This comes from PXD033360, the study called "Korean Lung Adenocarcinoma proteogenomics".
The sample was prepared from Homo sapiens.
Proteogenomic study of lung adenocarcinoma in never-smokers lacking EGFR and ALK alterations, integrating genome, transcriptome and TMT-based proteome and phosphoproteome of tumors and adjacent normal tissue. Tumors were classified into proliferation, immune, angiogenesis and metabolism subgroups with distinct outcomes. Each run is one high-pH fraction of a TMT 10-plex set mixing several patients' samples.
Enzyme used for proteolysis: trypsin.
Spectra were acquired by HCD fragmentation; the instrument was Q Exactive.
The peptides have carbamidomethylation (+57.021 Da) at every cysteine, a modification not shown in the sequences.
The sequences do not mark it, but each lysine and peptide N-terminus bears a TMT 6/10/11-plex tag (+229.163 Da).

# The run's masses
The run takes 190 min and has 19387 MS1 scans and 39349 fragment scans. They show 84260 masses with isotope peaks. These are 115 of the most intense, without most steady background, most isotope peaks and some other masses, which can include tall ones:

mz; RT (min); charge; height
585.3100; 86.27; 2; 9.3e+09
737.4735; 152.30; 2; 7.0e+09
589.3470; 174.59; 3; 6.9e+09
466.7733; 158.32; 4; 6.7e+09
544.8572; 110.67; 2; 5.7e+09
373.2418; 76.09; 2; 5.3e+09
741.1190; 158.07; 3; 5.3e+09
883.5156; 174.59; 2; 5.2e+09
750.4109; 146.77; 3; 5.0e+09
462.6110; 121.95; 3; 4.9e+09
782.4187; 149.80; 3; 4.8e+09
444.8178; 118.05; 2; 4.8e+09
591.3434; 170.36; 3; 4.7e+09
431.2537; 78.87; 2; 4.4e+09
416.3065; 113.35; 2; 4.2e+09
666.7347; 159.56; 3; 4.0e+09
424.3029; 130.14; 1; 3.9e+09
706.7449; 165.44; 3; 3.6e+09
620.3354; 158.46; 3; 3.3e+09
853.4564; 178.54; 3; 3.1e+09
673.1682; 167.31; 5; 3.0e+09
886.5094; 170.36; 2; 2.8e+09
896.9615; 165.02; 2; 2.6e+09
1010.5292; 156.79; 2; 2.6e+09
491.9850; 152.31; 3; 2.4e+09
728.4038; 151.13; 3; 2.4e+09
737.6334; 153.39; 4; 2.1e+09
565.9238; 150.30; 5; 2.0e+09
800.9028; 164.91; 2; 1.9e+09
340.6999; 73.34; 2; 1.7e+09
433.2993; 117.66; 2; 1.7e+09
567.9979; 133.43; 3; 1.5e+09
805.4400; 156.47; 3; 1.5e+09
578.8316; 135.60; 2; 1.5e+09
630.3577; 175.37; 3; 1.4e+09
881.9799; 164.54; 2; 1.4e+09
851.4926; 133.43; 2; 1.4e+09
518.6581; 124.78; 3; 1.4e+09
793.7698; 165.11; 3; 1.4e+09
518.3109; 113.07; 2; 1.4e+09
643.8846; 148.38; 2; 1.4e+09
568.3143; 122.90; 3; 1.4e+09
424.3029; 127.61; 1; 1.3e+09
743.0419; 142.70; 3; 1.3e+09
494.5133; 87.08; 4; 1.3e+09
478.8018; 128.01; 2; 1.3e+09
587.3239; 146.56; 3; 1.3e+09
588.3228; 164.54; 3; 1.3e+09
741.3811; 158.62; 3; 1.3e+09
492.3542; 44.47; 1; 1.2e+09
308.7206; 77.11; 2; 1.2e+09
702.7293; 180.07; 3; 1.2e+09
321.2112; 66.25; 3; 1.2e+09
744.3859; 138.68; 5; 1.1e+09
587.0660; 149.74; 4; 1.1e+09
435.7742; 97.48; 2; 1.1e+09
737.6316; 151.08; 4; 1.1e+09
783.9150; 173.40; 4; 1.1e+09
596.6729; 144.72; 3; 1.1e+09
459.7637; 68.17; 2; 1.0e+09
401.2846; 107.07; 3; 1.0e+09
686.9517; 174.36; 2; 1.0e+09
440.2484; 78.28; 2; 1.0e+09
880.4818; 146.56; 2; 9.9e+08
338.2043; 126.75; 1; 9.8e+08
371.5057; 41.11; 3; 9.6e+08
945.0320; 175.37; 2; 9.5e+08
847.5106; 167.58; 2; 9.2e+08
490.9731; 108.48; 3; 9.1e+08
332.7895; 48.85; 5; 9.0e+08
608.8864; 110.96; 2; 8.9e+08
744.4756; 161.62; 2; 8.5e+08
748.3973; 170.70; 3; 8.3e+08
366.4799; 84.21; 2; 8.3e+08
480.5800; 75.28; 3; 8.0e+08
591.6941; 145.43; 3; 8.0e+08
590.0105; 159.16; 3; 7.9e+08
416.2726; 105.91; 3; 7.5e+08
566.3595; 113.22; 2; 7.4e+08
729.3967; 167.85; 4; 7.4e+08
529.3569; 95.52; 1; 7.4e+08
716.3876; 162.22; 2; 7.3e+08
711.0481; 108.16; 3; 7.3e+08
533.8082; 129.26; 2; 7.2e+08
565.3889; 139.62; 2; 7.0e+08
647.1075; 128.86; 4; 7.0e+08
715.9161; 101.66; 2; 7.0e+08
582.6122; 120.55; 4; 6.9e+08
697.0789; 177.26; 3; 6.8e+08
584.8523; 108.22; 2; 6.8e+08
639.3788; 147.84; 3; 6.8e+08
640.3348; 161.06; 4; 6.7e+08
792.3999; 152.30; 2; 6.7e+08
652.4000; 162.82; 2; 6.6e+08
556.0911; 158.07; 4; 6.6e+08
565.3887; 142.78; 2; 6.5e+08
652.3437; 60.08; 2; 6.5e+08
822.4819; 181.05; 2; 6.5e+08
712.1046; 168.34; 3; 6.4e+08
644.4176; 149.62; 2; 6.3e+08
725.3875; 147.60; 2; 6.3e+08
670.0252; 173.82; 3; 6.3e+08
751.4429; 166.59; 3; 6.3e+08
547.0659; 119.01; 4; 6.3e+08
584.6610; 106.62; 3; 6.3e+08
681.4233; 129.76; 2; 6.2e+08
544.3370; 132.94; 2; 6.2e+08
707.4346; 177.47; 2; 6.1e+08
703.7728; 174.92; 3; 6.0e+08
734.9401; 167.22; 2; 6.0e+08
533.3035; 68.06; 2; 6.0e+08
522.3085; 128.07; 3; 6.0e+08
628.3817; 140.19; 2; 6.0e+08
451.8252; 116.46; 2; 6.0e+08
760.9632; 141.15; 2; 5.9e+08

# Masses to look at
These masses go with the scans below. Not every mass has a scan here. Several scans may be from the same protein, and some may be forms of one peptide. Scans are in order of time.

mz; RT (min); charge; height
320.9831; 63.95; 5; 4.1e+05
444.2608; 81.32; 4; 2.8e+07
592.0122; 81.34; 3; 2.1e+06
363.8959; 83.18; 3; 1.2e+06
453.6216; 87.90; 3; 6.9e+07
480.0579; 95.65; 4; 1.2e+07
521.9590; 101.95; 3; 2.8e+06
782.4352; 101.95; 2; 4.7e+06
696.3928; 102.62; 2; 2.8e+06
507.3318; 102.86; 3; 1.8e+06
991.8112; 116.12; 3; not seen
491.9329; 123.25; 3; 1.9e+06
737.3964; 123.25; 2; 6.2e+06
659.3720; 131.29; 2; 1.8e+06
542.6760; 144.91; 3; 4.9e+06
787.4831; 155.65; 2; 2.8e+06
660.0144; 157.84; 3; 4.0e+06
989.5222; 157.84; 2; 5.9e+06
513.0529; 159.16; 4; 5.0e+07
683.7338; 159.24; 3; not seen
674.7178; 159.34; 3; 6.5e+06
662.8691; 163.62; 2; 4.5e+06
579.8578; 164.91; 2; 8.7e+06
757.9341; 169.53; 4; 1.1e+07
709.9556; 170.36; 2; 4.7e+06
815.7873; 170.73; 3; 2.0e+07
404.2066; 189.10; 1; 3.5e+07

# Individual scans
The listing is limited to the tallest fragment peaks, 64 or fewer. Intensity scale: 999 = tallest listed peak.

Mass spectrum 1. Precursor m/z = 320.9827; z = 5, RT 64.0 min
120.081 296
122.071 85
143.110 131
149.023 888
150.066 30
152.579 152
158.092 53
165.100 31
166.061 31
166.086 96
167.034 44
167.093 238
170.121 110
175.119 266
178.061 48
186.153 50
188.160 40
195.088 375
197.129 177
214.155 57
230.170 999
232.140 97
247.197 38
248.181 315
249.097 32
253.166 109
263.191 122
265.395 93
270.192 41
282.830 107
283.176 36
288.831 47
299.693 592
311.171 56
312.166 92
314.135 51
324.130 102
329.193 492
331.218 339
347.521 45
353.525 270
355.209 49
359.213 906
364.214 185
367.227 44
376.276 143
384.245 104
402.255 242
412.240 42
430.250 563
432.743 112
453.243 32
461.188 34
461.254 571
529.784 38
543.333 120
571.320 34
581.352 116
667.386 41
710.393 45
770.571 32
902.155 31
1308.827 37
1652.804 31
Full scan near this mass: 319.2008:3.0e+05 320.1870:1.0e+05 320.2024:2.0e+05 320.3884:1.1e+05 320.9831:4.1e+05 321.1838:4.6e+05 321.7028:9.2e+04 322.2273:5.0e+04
Putative peptide: EALHGHELRPGR
Probability correct: 99%
Alternative assignments: none in contention
Fragment matches: 175.12 y1; 232.14 y2; 329.19 y3; 165.10 y3++; 299.69 y5++; 364.21 y6++; 432.74 y7++; 288.83 y7+++; 461.25 y8++; 529.78 y9++; 353.53 y9+++; 359.21 b1; 430.25 b2; 543.33 b3; 158.09 y1-NH3; 312.17 y3-NH3; 581.35 y5-NH3; 710.39 y6-NH3; 355.21 y6-H2O++; 412.24 b2-H2O; 331.22 a1; 402.26 a2; 167.09 internal-HG-CO; 195.09 internal-HG; 270.19 internal-LR; 324.13 internal-GHE; 461.19 internal-HGHE; 230.17 cleaved tag

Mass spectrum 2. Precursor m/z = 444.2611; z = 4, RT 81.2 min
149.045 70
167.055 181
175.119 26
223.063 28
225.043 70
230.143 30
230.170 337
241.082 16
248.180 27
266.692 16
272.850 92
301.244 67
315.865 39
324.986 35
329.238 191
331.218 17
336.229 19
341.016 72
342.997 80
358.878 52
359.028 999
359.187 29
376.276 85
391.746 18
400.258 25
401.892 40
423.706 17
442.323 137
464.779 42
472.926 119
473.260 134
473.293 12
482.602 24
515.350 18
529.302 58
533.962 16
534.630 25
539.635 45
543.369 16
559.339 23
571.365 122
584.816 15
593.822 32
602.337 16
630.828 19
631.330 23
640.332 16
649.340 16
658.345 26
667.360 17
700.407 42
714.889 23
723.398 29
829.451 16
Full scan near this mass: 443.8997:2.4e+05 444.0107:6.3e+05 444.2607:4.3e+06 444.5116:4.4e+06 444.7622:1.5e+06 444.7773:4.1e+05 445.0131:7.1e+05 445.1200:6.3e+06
Putative peptide: VLEEEEQRRK
Probability correct: 99%
Alternative assignments: none in contention
Fragment matches: 376.28 y1; 266.69 y2++; 272.85 y4+++; 473.29 y5++; 315.87 y5+++; 358.88 y6+++; 602.34 y7++; 401.89 y7+++; 723.40 y9++; 482.60 y9+++; 329.24 b1; 442.32 b2; 571.37 b3; 700.41 b4; 829.45 b5; 515.35 y2-NH3; 336.23 y3-NH3++; 400.26 y4-NH3++; 464.78 y5-NH3++; 529.30 y6-NH3++; 593.82 y7-NH3++; 658.35 y8-NH3++; 714.89 y9-NH3++; 301.24 a1; 543.37 a3; 230.17 cleaved tag

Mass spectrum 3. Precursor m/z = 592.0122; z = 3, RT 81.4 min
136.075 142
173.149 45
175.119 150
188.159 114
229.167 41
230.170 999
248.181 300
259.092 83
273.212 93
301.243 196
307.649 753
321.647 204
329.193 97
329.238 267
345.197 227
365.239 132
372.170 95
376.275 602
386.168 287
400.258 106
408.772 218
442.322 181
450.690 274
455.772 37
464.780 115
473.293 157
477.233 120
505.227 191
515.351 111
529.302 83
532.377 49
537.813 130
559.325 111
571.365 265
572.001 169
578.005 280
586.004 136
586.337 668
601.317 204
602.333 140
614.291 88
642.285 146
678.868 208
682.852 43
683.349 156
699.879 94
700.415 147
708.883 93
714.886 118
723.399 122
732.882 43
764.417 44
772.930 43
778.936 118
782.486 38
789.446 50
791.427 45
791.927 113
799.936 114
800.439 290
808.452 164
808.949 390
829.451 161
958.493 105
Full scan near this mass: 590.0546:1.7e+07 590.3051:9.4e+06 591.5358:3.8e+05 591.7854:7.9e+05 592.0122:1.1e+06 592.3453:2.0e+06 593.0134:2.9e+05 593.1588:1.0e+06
The same neutral mass as scan 2, at another charge and at about the same time. The peaks in common include that scan's b1, b2, b3, b5, y1, y5++, y7++ and y9++.
Putative peptide: VLEEEEQRRK
Probability correct: 99%
Alternative assignments: none in contention
Fragment matches: 376.28 y1; 532.38 y2; 408.77 y4++; 473.29 y5++; 537.81 y6++; 602.33 y7++; 723.40 y9++; 329.24 b1; 442.32 b2; 571.37 b3; 829.45 b5; 958.49 b6; 699.88 b9++; 515.35 y2-NH3; 400.26 y4-NH3++; 464.78 y5-NH3++; 529.30 y6-NH3++; 714.89 y9-NH3++; 301.24 a1; 586.00 precursor-H2O+++; 586.34 precursor-NH3+++; 230.17 cleaved tag

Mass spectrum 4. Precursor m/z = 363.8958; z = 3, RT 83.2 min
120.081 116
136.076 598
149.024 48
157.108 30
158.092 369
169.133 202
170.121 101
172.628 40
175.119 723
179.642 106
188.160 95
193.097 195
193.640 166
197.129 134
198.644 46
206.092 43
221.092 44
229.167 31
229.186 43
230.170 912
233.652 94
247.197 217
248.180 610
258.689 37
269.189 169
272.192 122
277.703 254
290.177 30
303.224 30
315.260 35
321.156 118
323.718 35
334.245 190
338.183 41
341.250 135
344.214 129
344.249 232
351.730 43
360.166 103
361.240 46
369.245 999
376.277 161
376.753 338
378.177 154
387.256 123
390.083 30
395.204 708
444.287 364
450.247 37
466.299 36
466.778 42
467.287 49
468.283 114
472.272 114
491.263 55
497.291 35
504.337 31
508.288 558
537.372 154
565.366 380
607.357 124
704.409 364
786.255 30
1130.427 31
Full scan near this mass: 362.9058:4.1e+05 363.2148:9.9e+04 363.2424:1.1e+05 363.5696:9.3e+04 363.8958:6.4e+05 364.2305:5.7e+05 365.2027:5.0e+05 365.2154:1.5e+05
Putative peptide: RPVLGYR
Probability correct: 99%
Alternative assignments: none in contention
Fragment matches: 175.12 y1; 338.18 y2; 395.20 y3; 508.29 y4; 607.36 y5; 704.41 y6; 193.64 b1++; 376.75 b5++; 157.11 y1-H2O; 158.09 y1-NH3; 321.16 y2-NH3; 378.18 y3-NH3; 491.26 y4-NH3; 466.30 b2-NH3; 233.65 b2-NH3++; 565.37 b3-NH3; 169.13 internal-PV-CO; 193.10 internal-GY-CO; 197.13 internal-PV; 221.09 internal-GY; 136.08 Y immonium; 230.17 cleaved tag

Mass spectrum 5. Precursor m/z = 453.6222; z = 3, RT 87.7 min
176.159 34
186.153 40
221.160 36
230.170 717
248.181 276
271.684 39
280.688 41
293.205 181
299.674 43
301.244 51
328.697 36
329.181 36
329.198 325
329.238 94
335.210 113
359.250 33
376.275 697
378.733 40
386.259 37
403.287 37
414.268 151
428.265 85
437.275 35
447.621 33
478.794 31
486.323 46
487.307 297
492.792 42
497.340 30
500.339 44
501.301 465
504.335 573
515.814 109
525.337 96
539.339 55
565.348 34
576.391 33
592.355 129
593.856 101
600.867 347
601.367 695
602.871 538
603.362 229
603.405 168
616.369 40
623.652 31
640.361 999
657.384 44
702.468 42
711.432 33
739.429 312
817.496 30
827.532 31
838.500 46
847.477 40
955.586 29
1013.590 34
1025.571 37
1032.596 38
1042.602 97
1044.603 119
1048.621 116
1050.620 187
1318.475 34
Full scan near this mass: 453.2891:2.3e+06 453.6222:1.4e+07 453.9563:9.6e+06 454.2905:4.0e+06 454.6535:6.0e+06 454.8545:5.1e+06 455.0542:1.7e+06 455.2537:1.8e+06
Putative peptide: VGRDVVQK
Probability correct: 99%
Alternative assignments: none in contention
Fragment matches: 376.28 y1; 504.34 y2; 603.41 y3; 702.47 y4; 817.50 y5; 487.31 y6++; 515.81 y7++; 329.24 b1; 386.26 b2; 271.68 b3++; 657.38 b4; 329.20 b4++; 378.73 b5++; 428.27 b6++; 359.25 y1-NH3; 486.32 y2-H2O; 955.59 y6-H2O; 478.79 y6-NH3++; 1013.59 y7-NH3; 525.34 b3-NH3; 640.36 b4-NH3; 739.43 b5-NH3; 838.50 b6-NH3; 301.24 a1; 447.62 precursor-H2O+++; 230.17 cleaved tag

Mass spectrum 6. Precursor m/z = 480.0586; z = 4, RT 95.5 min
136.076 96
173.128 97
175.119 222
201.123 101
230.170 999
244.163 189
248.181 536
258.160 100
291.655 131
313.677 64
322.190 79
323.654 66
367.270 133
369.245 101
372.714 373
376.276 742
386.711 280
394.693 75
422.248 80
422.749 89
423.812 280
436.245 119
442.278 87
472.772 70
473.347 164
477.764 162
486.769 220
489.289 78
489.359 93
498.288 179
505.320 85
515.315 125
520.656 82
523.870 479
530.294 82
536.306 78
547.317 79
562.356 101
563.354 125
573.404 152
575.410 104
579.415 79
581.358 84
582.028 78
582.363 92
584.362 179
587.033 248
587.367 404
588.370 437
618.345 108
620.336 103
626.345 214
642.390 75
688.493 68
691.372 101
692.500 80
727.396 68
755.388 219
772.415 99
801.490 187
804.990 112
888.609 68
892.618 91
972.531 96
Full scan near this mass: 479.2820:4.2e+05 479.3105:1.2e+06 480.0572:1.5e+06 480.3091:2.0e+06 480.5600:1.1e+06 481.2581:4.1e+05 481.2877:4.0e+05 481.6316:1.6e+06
Putative peptide: REQEVTVLKK
Probability correct: 99%
Alternative assignments: none in contention
Fragment matches: 376.28 y1; 367.27 y2++; 423.81 y3++; 473.35 y4++; 523.87 y5++; 573.40 y6++; 515.32 b2; 258.16 b2++; 322.19 b3++; 772.42 b4; 386.71 b4++; 436.25 b5++; 972.53 b6; 486.77 b6++; 536.31 b7++; 498.29 b2-NH3; 626.35 b3-NH3; 313.68 b3-NH3++; 755.39 b4-NH3; 477.76 b6-H2O++; 230.17 cleaved tag

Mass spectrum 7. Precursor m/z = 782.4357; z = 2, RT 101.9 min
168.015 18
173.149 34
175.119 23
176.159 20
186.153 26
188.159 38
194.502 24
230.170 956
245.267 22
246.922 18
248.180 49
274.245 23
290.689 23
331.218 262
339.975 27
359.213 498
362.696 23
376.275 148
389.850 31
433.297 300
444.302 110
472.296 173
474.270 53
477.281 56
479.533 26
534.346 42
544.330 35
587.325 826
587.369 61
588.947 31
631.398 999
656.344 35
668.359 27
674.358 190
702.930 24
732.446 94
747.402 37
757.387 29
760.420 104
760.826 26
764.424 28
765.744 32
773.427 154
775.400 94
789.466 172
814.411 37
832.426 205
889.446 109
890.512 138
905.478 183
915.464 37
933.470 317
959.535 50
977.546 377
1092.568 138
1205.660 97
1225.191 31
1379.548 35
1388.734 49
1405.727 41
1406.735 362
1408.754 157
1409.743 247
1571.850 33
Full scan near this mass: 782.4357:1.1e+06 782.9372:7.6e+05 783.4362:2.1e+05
Putative peptide: ELDSTGTPTGK
Probability correct: 99%
Alternative assignments: none in contention
Fragment matches: 376.28 y1; 433.30 y2; 534.35 y3; 631.40 y4; 732.45 y5; 789.47 y6; 890.51 y7; 977.55 y8; 1092.57 y9; 1205.66 y10; 359.21 b1; 472.30 b2; 587.33 b3; 674.36 b4; 775.40 b5; 832.43 b6; 933.47 b7; 959.54 y8-H2O; 656.34 b4-H2O; 757.39 b5-H2O; 814.41 b6-H2O; 915.46 b7-H2O; 331.22 a1; 444.30 a2; 905.48 a7; 773.43 precursor-H2O++; 230.17 cleaved tag

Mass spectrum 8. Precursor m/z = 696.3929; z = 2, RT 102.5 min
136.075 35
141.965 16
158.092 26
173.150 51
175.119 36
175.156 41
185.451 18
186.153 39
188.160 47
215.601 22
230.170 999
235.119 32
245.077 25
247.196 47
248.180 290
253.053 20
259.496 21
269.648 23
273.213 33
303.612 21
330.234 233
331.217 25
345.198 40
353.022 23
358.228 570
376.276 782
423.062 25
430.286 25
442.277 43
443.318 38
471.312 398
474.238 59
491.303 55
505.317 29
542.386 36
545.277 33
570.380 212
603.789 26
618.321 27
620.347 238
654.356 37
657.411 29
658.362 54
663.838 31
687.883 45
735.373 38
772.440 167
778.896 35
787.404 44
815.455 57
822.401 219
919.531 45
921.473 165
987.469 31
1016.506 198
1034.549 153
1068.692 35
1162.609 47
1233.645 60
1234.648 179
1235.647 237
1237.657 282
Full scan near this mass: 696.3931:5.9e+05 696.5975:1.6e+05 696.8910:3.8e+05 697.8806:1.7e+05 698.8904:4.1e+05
Putative peptide: QLVSDEDK
Probability correct: 99%
Alternative assignments: none in contention
Fragment matches: 376.28 y1; 491.30 y2; 620.35 y3; 735.37 y4; 822.40 y5; 921.47 y6; 1034.55 y7; 358.23 b1; 471.31 b2; 570.38 b3; 657.41 b4; 772.44 b5; 1016.51 b7; 330.23 a1; 443.32 a2; 542.39 a3; 687.88 precursor-NH3++; 245.08 internal-DE; 230.17 cleaved tag

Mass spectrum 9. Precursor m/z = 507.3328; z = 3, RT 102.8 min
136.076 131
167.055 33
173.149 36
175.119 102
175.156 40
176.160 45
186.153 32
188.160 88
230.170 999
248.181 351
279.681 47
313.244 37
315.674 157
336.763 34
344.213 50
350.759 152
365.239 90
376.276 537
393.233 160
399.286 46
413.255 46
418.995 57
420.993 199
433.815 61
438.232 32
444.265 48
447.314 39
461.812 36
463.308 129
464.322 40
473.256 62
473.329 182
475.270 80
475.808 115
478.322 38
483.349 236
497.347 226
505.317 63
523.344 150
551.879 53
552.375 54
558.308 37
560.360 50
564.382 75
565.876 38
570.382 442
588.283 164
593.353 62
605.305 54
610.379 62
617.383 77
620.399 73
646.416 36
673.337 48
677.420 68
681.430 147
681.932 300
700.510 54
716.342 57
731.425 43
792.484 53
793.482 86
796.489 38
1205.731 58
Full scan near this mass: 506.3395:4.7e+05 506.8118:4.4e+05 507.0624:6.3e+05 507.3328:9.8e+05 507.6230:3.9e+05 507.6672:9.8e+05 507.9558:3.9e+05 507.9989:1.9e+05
Putative peptide: YLSKPPK
Probability correct: 80%
Alternative assignments: none in contention
Fragment matches: 376.28 y1; 473.33 y2; 570.38 y3; 464.32 y4++; 564.38 y6++; 393.23 b1; 593.35 b3; 475.81 b4++; 552.38 y3-H2O; 365.24 a1; 478.32 a2; 136.08 Y immonium; 230.17 cleaved tag

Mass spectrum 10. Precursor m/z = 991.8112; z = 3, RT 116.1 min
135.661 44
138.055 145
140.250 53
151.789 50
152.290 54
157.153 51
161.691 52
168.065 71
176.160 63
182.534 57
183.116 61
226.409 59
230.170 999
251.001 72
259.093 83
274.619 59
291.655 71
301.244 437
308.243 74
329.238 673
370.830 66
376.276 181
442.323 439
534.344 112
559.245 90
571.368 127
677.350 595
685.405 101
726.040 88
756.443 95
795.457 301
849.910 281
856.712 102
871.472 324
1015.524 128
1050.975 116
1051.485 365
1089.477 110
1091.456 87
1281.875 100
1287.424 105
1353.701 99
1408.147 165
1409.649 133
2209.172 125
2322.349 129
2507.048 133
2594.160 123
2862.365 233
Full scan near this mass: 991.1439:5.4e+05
Putative peptide: VIENADGSEEETDTRDADFNGTK isolated at M+2
Probability correct: 99%
Alternative assignments: none in contention
Fragment matches: 376.28 y1; 534.34 y3; 795.46 y5; 1353.70 y10; 677.35 y10++; 849.91 y13++; 1050.98 y17++; 329.24 b1; 442.32 b2; 571.37 b3; 685.41 b4; 756.44 b5; 871.47 b6; 1015.52 b8; 301.24 a1; 259.09 internal-EE; 230.17 cleaved tag; 1051.49 y17++ isotope

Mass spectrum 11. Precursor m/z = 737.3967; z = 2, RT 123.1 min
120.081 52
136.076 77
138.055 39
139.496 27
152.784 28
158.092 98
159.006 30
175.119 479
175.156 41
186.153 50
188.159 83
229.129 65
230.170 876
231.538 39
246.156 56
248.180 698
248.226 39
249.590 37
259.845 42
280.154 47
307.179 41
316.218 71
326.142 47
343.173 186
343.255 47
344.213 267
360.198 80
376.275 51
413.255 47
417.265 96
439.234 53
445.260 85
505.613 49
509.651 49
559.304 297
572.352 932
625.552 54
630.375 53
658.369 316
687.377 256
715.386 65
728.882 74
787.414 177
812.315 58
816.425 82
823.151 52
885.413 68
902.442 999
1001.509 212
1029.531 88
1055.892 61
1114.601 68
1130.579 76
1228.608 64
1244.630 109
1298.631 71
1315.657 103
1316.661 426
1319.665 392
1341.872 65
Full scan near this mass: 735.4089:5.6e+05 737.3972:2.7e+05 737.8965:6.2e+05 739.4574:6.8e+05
Putative peptide: NTNVEDVLNAR
Probability correct: 99%
Alternative assignments: none in contention
Fragment matches: 175.12 y1; 246.16 y2; 360.20 y3; 572.35 y5; 687.38 y6; 816.43 y7; 1029.53 y9; 1130.58 y10; 344.21 b1; 445.26 b2; 559.30 b3; 658.37 b4; 787.41 b5; 902.44 b6; 1001.51 b7; 1114.60 b8; 158.09 y1-NH3; 229.13 y2-NH3; 343.17 y3-NH3; 885.41 b6-NH3; 316.22 a1; 417.27 a2; 630.38 a4; 728.88 precursor-NH3++; 230.17 cleaved tag

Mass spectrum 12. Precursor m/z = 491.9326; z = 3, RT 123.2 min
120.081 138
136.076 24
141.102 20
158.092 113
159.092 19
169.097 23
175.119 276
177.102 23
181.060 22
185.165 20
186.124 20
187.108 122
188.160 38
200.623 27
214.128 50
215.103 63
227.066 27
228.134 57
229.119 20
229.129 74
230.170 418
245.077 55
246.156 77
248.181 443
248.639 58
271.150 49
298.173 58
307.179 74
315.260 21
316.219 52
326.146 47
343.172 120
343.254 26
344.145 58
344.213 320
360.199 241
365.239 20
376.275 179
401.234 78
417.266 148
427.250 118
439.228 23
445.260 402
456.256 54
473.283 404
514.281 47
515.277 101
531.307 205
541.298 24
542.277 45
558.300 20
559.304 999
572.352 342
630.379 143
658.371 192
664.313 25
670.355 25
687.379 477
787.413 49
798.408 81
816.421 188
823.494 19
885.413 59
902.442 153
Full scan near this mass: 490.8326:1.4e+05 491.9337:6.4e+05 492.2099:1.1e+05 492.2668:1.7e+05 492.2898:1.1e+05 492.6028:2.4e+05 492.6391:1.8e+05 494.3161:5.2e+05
Same neutral mass as scan 11, in a different charge state and at about the same time. Shared peaks include scan 11's b5, b6, y1, y2, y3, y5, y6 and y7.
Putative peptide: NTNVEDVLNAR
Probability correct: 99%
Alternative assignments: none in contention
Fragment matches: 175.12 y1; 246.16 y2; 360.20 y3; 473.28 y4; 572.35 y5; 687.38 y6; 816.42 y7; 344.21 b1; 445.26 b2; 559.30 b3; 658.37 b4; 787.41 b5; 902.44 b6; 158.09 y1-NH3; 229.13 y2-NH3; 343.17 y3-NH3; 456.26 y4-NH3; 670.36 y6-NH3; 798.41 y7-H2O; 427.25 b2-H2O; 541.30 b3-H2O; 542.28 b3-NH3; 885.41 b6-NH3; 316.22 a1; 417.27 a2; 531.31 a3; 630.38 a4; 187.11 internal-DV-CO; 215.10 internal-DV; 227.07 internal-ED-H2O; 228.13 internal-LN; 229.12 internal-VE; 245.08 internal-ED; 344.15 internal-VED; 230.17 cleaved tag

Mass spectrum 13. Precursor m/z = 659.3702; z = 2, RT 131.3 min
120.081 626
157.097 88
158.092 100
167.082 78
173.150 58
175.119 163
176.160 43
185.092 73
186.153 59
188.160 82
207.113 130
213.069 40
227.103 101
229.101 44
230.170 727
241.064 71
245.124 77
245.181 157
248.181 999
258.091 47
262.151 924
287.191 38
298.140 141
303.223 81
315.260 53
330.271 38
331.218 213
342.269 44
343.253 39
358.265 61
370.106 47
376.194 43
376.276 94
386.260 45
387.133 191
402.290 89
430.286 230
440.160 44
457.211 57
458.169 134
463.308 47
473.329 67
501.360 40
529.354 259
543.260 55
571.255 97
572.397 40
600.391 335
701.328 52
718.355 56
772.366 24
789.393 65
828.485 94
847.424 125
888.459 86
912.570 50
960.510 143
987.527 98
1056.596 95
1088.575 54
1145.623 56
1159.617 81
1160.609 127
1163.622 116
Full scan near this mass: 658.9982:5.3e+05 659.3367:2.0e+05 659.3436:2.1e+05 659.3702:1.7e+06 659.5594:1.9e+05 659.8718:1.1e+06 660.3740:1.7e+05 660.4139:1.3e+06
Putative peptide: TVVAPMLDSR
Probability correct: 99%
Alternative assignments: none in contention
Fragment matches: 175.12 y1; 262.15 y2; 718.36 y6; 789.39 y7; 888.46 y8; 987.53 y9; 331.22 b1; 430.29 b2; 529.35 b3; 600.39 b4; 828.49 b6; 1056.60 b8; 158.09 y1-NH3; 245.12 y2-NH3; 701.33 y6-NH3; 772.37 y7-NH3; 303.22 a1; 402.29 a2; 501.36 a3; 572.40 a4; 457.21 internal-PMLD; 230.17 cleaved tag

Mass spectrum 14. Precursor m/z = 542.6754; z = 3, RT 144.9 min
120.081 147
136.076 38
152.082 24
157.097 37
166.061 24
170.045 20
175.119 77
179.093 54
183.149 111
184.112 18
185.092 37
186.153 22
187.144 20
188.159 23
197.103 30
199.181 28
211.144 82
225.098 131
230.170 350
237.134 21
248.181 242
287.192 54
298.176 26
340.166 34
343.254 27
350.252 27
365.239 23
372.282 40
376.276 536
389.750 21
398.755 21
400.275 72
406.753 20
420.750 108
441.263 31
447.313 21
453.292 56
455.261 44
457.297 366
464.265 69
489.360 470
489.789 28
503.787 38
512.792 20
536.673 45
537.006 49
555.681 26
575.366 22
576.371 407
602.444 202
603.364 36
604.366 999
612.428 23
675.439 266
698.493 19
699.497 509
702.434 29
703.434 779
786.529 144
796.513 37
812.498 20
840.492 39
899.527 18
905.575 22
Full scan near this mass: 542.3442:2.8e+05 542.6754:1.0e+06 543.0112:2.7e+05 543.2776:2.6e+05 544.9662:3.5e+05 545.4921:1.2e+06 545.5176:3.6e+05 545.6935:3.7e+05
Putative peptide: GLGFVHSPLLK
Probability correct: 98%
Alternative assignments: none in contention
Fragment matches: 376.28 y1; 489.36 y2; 602.44 y3; 699.50 y4; 350.25 y4++; 786.53 y5; 287.19 b1; 400.28 b2; 457.30 b3; 604.37 b4; 703.43 b5; 840.49 b6; 420.75 b6++; 464.27 b7++; 512.79 b8++; 905.58 y6-H2O; 453.29 y6-H2O++; 455.26 b7-H2O++; 503.79 b8-H2O++; 372.28 a2; 576.37 a4; 675.44 a5; 812.50 a6; 536.67 precursor-H2O+++; 537.01 precursor-NH3+++; 157.10 internal-SP-CO; 183.15 internal-PL-CO; 185.09 internal-SP; 197.10 internal-HS-CO; 211.14 internal-PL; 225.10 internal-HS; 237.13 internal-VH; 298.18 internal-SPL; 120.08 F immonium; 230.17 cleaved tag

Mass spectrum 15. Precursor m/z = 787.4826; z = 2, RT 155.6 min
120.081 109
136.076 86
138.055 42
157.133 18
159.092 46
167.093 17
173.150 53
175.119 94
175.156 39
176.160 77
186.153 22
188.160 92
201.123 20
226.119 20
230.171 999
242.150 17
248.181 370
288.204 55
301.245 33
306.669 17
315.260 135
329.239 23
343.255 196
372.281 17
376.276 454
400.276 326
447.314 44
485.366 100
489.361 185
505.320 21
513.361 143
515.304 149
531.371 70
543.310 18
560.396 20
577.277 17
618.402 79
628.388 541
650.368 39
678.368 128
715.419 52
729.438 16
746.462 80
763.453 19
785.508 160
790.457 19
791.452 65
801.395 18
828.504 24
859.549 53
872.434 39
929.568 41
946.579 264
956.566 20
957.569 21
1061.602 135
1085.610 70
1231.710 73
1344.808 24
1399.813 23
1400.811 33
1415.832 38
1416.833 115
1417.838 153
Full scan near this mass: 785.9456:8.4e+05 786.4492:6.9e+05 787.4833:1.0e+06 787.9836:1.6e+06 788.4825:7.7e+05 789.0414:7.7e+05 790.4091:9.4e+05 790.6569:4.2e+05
Putative peptide: LGIN[Deamidated]SLQELK
Probability correct: 99%
Alternative assignments: none in contention
Fragment matches: 376.28 y1; 489.36 y2; 618.40 y3; 746.46 y4; 859.55 y5; 946.58 y6; 1061.60 y7; 1231.71 y9; 343.26 b1; 400.28 b2; 513.36 b3; 628.39 b4; 715.42 b5; 828.50 b6; 956.57 b7; 1085.61 b8; 729.44 y4-NH3; 315.26 a1; 372.28 a2; 485.37 a3; 201.12 internal-SL; 242.15 internal-LQ; 230.17 cleaved tag; 957.57 b7 isotope

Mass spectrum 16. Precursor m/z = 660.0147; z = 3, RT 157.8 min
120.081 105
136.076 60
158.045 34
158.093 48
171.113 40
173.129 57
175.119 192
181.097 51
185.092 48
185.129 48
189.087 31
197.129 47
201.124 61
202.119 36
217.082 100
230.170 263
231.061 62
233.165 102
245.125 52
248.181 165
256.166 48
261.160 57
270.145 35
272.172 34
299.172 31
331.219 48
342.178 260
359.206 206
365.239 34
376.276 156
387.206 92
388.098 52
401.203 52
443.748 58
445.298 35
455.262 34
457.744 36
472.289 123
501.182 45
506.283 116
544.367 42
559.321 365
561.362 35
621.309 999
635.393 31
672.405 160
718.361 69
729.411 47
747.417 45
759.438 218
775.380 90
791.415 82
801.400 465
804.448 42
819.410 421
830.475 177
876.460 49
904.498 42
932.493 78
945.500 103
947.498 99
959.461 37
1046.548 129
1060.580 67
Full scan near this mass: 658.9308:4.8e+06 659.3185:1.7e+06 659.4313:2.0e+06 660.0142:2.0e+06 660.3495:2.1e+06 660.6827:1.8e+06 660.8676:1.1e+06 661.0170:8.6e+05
Putative peptide: EFDPTITDASLSLPSR
Probability correct: 99%
Alternative assignments: none in contention
Fragment matches: 175.12 y1; 472.29 y4; 559.32 y5; 672.41 y6; 759.44 y7; 830.48 y8; 945.50 y9; 1046.55 y10; 506.28 b2; 621.31 b3; 718.36 b4; 819.41 b5; 932.49 b6; 158.09 y1-NH3; 245.13 y2-NH3; 342.18 y3-NH3; 455.26 y4-NH3; 801.40 b5-H2O; 331.22 a1; 791.42 a5; 904.50 a6; 173.13 internal-SL-CO; 185.09 internal-PS; 189.09 internal-TD-CO; 201.12 internal-SL; 217.08 internal-TD; 401.20 internal-ITDA; 120.08 F immonium; 230.17 cleaved tag

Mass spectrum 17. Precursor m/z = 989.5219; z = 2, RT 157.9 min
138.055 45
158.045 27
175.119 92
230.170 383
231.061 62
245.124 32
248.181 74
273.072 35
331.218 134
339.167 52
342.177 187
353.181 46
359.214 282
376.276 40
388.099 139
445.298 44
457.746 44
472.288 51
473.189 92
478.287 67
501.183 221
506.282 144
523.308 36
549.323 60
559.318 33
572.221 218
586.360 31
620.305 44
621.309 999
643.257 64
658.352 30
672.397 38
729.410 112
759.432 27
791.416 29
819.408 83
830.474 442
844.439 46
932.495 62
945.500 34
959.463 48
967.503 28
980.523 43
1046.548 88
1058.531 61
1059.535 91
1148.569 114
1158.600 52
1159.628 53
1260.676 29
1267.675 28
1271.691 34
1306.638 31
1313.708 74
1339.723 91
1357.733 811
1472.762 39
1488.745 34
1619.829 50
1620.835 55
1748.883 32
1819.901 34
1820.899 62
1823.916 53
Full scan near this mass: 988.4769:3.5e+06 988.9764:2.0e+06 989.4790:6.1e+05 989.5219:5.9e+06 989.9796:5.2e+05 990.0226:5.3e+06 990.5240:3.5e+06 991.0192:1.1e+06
The same neutral mass as scan 16, in a different charge state and at about the same time. Shared peaks include that scan's b6, y1, y4, y5, y7, y8, y9 and y10.
Putative peptide: EFDPTITDASLSLPSR
Probability correct: 99%
Alternative assignments: none in contention
Fragment matches: 175.12 y1; 472.29 y4; 559.32 y5; 759.43 y7; 830.47 y8; 945.50 y9; 1046.55 y10; 1159.63 y11; 1260.68 y12; 1357.73 y13; 1472.76 y14; 359.21 b1; 506.28 b2; 621.31 b3; 819.41 b5; 932.50 b6; 1148.57 b8; 1306.64 b10; 1619.83 b13; 245.12 y2-NH3; 342.18 y3-NH3; 1339.72 y13-H2O; 1488.75 b12-H2O; 331.22 a1; 478.29 a2; 791.42 a5; 980.52 precursor-H2O++; 230.17 cleaved tag; 1620.84 b13 isotope

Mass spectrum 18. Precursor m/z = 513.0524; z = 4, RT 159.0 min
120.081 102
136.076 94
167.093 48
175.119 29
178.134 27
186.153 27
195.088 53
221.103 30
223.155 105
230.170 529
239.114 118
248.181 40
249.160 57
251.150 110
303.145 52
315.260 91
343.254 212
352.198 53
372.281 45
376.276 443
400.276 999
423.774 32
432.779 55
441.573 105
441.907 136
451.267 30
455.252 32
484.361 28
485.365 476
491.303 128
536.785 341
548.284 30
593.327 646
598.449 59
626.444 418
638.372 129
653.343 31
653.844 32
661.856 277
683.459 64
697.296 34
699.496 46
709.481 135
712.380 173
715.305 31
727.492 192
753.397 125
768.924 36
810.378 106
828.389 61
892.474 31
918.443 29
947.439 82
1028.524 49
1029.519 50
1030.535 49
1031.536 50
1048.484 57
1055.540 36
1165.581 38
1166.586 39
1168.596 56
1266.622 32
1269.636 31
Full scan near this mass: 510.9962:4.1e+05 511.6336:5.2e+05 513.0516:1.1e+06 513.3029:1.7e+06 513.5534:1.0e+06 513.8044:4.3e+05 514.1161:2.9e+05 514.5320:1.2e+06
Putative peptide: LGILTHLYRDFDK
Probability correct: 99%
Alternative assignments: none in contention
Fragment matches: 376.28 y1; 491.30 y2; 638.37 y3; 753.40 y4; 455.25 y5++; 536.79 y6++; 593.33 y7++; 661.86 y8++; 441.57 y8+++; 712.38 y9++; 768.92 y10++; 343.25 b1; 400.28 b2; 626.44 b4; 727.49 b5; 432.78 b6++; 892.47 y5-NH3; 1055.54 y6-NH3; 653.34 y8-NH3++; 709.48 b5-H2O; 423.77 b6-H2O++; 315.26 a1; 372.28 a2; 485.37 a3; 598.45 a4; 699.50 a5; 221.10 internal-TH-H2O; 223.16 internal-HL-CO; 239.11 internal-TH; 251.15 internal-HL; 352.20 internal-LTH; 548.28 internal-LYRD; 120.08 F immonium; 136.08 Y immonium; 230.17 cleaved tag; 441.91 y8+++ isotope; 653.84 y8-NH3++ isotope

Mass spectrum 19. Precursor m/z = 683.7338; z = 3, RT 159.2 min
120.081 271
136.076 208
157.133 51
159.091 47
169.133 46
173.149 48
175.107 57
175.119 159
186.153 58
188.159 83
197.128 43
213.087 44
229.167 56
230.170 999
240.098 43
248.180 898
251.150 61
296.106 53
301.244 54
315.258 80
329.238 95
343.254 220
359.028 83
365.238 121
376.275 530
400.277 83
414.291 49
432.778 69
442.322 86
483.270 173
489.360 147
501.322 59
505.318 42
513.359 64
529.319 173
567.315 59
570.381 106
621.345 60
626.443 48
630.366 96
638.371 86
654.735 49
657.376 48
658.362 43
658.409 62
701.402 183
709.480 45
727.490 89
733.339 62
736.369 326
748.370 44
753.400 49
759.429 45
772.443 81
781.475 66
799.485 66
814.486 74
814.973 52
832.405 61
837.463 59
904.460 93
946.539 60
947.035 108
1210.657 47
Same neutral mass as scan 18, at another charge and at about the same time. Recurring here: scan 18's b1, b2, b4, b5, b6++, y1, y3 and y4.
Putative peptide: LGILTHLYRDFDK
Probability correct: 99%
Alternative assignments: none in contention
Fragment matches: 376.28 y1; 638.37 y3; 753.40 y4; 343.25 b1; 400.28 b2; 513.36 b3; 626.44 b4; 727.49 b5; 432.78 b6++; 837.46 b12++; 621.35 y3-NH3; 736.37 y4-NH3; 709.48 b5-H2O; 315.26 a1; 120.08 F immonium; 136.08 Y immonium; 230.17 cleaved tag

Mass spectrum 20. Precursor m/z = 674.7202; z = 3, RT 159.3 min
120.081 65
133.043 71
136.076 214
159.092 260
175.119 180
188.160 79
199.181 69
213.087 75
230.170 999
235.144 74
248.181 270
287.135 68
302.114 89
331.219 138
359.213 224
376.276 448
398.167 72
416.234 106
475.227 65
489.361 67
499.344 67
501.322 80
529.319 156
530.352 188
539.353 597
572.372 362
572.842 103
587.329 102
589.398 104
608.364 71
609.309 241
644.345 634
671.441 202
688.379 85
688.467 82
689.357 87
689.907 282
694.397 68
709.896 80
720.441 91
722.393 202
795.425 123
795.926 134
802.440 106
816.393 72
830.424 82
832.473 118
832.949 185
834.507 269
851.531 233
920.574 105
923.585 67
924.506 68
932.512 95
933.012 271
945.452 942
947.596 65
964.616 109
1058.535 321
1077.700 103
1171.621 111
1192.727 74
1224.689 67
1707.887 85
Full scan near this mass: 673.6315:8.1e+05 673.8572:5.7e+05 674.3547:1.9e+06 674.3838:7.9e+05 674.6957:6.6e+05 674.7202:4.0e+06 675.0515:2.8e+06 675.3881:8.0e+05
Putative peptide: EGLDWDLIYVGRK
Probability correct: 99%
Alternative assignments: none in contention
Fragment matches: 376.28 y1; 589.40 y3; 688.47 y4; 851.53 y5; 964.62 y6; 1077.70 y7; 539.35 y7++; 1192.73 y8; 689.91 y9++; 832.47 y12++; 359.21 b1; 416.23 b2; 529.32 b3; 644.35 b4; 830.42 b5; 945.45 b6; 1058.54 b7; 1171.62 b8; 572.37 y3-NH3; 671.44 y4-NH3; 834.51 y5-NH3; 947.60 y6-NH3; 331.22 a1; 501.32 a3; 302.11 internal-DW; 136.08 Y immonium; 159.09 W immonium; 230.17 cleaved tag

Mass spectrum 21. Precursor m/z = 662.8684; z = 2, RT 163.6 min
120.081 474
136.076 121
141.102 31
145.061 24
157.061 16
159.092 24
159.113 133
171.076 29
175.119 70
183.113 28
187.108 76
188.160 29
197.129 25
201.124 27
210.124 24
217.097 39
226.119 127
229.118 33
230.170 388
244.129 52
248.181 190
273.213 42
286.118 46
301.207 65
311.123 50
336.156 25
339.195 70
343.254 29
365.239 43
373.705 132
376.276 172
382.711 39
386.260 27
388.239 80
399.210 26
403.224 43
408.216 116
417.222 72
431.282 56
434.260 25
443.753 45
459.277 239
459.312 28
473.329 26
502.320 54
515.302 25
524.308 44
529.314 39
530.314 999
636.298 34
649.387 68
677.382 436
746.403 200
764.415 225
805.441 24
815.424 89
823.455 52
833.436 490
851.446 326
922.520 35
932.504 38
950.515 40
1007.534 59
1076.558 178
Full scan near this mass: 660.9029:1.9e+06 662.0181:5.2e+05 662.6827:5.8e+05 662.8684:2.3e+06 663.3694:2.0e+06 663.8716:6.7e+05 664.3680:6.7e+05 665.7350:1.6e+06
Putative peptide: ASAAFSSVGSVI
Probability correct: 99%
Alternative assignments: none in contention
Fragment matches: 301.21 b1; 388.24 b2; 459.28 b3; 530.31 b4; 677.38 b5; 764.42 b6; 851.45 b7; 950.52 b8; 1007.53 b9; 746.40 b6-H2O; 833.44 b7-H2O; 932.50 b8-H2O; 1076.56 b10-H2O; 273.21 a1; 431.28 a3; 502.32 a4; 649.39 a5; 823.46 a7; 922.52 a8; 145.06 internal-GS; 159.11 internal-SV-CO; 187.11 internal-SV; 226.12 internal-SVG-H2O; 244.13 internal-SVG; 120.08 F immonium; 230.17 cleaved tag

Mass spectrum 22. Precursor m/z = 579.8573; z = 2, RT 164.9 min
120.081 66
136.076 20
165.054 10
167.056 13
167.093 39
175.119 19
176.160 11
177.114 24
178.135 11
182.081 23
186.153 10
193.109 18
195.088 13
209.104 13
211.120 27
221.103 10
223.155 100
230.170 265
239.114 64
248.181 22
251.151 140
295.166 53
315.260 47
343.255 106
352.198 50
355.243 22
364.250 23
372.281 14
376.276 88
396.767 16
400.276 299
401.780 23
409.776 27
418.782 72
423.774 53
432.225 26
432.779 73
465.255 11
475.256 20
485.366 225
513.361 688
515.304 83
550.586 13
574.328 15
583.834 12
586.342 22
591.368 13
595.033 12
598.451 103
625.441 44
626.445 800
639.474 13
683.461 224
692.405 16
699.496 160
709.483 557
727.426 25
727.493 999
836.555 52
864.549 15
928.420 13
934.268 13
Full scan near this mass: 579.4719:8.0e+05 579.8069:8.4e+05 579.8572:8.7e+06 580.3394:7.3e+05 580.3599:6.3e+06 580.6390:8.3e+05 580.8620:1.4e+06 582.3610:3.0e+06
Relative to scan 19, this peptide measures about 890.48 Da lighter. The peaks in common include that scan's b1, b2, b3, b4, b5 and b6++.
Putative peptide: LGILTHLY
Probability correct: 99%
Alternative assignments: none in contention
Fragment matches: 182.08 y1; 295.17 y2; 432.23 y3; 343.26 b1; 400.28 b2; 513.36 b3; 626.45 b4; 727.49 b5; 864.55 b6; 432.78 b6++; 709.48 b5-H2O; 423.77 b6-H2O++; 315.26 a1; 372.28 a2; 485.37 a3; 598.45 a4; 699.50 a5; 836.56 a6; 211.12 internal-TH-CO; 221.10 internal-TH-H2O; 223.16 internal-HL-CO; 239.11 internal-TH; 251.15 internal-HL; 352.20 internal-LTH; 136.08 Y immonium; 230.17 cleaved tag

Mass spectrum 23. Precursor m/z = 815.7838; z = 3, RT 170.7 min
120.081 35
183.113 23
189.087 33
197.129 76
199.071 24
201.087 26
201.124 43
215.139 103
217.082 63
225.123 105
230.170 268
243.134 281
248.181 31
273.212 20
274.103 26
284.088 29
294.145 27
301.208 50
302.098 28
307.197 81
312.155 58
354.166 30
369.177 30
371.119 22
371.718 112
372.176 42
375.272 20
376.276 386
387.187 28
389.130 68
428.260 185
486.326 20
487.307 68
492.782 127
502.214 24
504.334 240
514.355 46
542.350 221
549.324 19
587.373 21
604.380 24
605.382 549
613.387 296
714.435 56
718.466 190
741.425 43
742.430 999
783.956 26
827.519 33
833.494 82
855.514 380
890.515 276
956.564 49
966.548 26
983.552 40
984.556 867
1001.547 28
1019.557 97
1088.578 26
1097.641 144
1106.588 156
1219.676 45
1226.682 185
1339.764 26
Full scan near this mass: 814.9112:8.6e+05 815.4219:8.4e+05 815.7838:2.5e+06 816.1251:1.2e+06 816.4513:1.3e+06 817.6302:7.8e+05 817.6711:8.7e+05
Putative peptide: AQLAELELELSEGDITQK
Probability correct: 99%
Alternative assignments: none in contention
Fragment matches: 376.28 y1; 504.33 y2; 605.38 y3; 718.47 y4; 833.49 y5; 890.52 y6; 1019.56 y7; 1106.59 y8; 1219.68 y9; 301.21 b1; 542.35 b3; 613.39 b4; 742.43 b5; 855.51 b6; 984.56 b7; 1097.64 b8; 1226.68 b9; 1339.76 b10; 486.33 y2-H2O; 487.31 y2-NH3; 587.37 y3-H2O; 1001.55 y7-H2O; 1088.58 y8-H2O; 966.55 b7-H2O; 273.21 a1; 514.36 a3; 714.44 a5; 827.52 a6; 956.56 a7; 183.11 internal-LS-H2O; 189.09 internal-SE-CO; 197.13 internal-IT-H2O; 199.07 internal-SE-H2O; 201.09 internal-AE; 201.12 internal-LS; 215.14 internal-IT; 217.08 internal-SE; 225.12 internal-EL-H2O; 243.13 internal-EL; 274.10 internal-SEG; 284.09 internal-EGD-H2O; 302.10 internal-EGD; 354.17 internal-ELE-H2O; 372.18 internal-ELE; 387.19 internal-LSEG; 389.13 internal-SEGD; 230.17 cleaved tag

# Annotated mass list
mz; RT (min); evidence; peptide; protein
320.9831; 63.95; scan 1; EALHGHELRPGR; RBM14
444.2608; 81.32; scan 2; VLEEEEQRRK; CALD1
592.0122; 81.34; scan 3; VLEEEEQRRK; CALD1
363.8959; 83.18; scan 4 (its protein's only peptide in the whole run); RPVLGYR; ARID4B (rests on one peptide)
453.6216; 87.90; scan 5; VGRDVVQK; MYH11
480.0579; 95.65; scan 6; REQEVTVLKK; MYH11
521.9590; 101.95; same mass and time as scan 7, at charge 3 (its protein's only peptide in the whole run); ELDSTGTPTGK; CDH5 (rests on one peptide)
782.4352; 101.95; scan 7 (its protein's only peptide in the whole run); ELDSTGTPTGK; CDH5 (rests on one peptide)
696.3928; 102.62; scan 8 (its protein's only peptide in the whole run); QLVSDEDK; MRPL3 (rests on one peptide)
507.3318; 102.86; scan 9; YLSKPPK (uncertain); DIP2B, if the peptide is right
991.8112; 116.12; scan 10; VIENADGSEEETDTRDADFNGTK isolated at M+2; MYH11
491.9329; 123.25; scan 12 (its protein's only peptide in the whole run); NTNVEDVLNAR; CCDC43 (rests on one peptide)
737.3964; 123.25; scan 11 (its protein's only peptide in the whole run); NTNVEDVLNAR; CCDC43 (rests on one peptide)
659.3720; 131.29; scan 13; TVVAPMLDSR; COLGALT1
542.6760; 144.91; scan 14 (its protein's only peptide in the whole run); GLGFVHSPLLK; ARSI (rests on one peptide)
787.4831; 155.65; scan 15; LGIN[Deamidated]SLQELK; TPD52
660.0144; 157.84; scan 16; EFDPTITDASLSLPSR; CALD1
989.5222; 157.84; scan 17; EFDPTITDASLSLPSR; CALD1
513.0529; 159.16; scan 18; LGILTHLYRDFDK; NAGK
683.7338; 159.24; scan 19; LGILTHLYRDFDK; NAGK
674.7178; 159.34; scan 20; EGLDWDLIYVGRK; COLGALT1
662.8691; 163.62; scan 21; ASAAFSSVGSVI; TPD52
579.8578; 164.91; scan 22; LGILTHLY; NAGK
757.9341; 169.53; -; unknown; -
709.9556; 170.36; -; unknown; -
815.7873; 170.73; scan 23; AQLAELELELSEGDITQK; DIP2B
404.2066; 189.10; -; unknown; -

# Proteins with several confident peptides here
- Scans 2, 3, 16 and 17: 2 peptides of Caldesmon (CALD1, Q05682). These scans cover residues 120-135 and 578-587 of its 793 residues.
- Scans 5, 6 and 10: 3 peptides of Myosin-11 (MYH11, P35749). These scans cover residues 403-410, 1172-1181 and 1947-1969 of its 1972 residues.
- Scans 13 and 20: 2 peptides of Procollagen galactosyltransferase 1 (COLGALT1, Q8NBJ5). These scans cover residues 186-195 and 458-470 of its 622 residues.
- Scans 15 and 21: 2 peptides of Tumor protein D52 (TPD52, P55327). These scans cover residues 111-120 and 150-161 of its 224 residues.
- Scans 18, 19 and 22: 2 peptides of N-acetyl-D-glucosamine kinase (NAGK, Q9UJ70). These scans cover residues 198-210 of its 344 residues.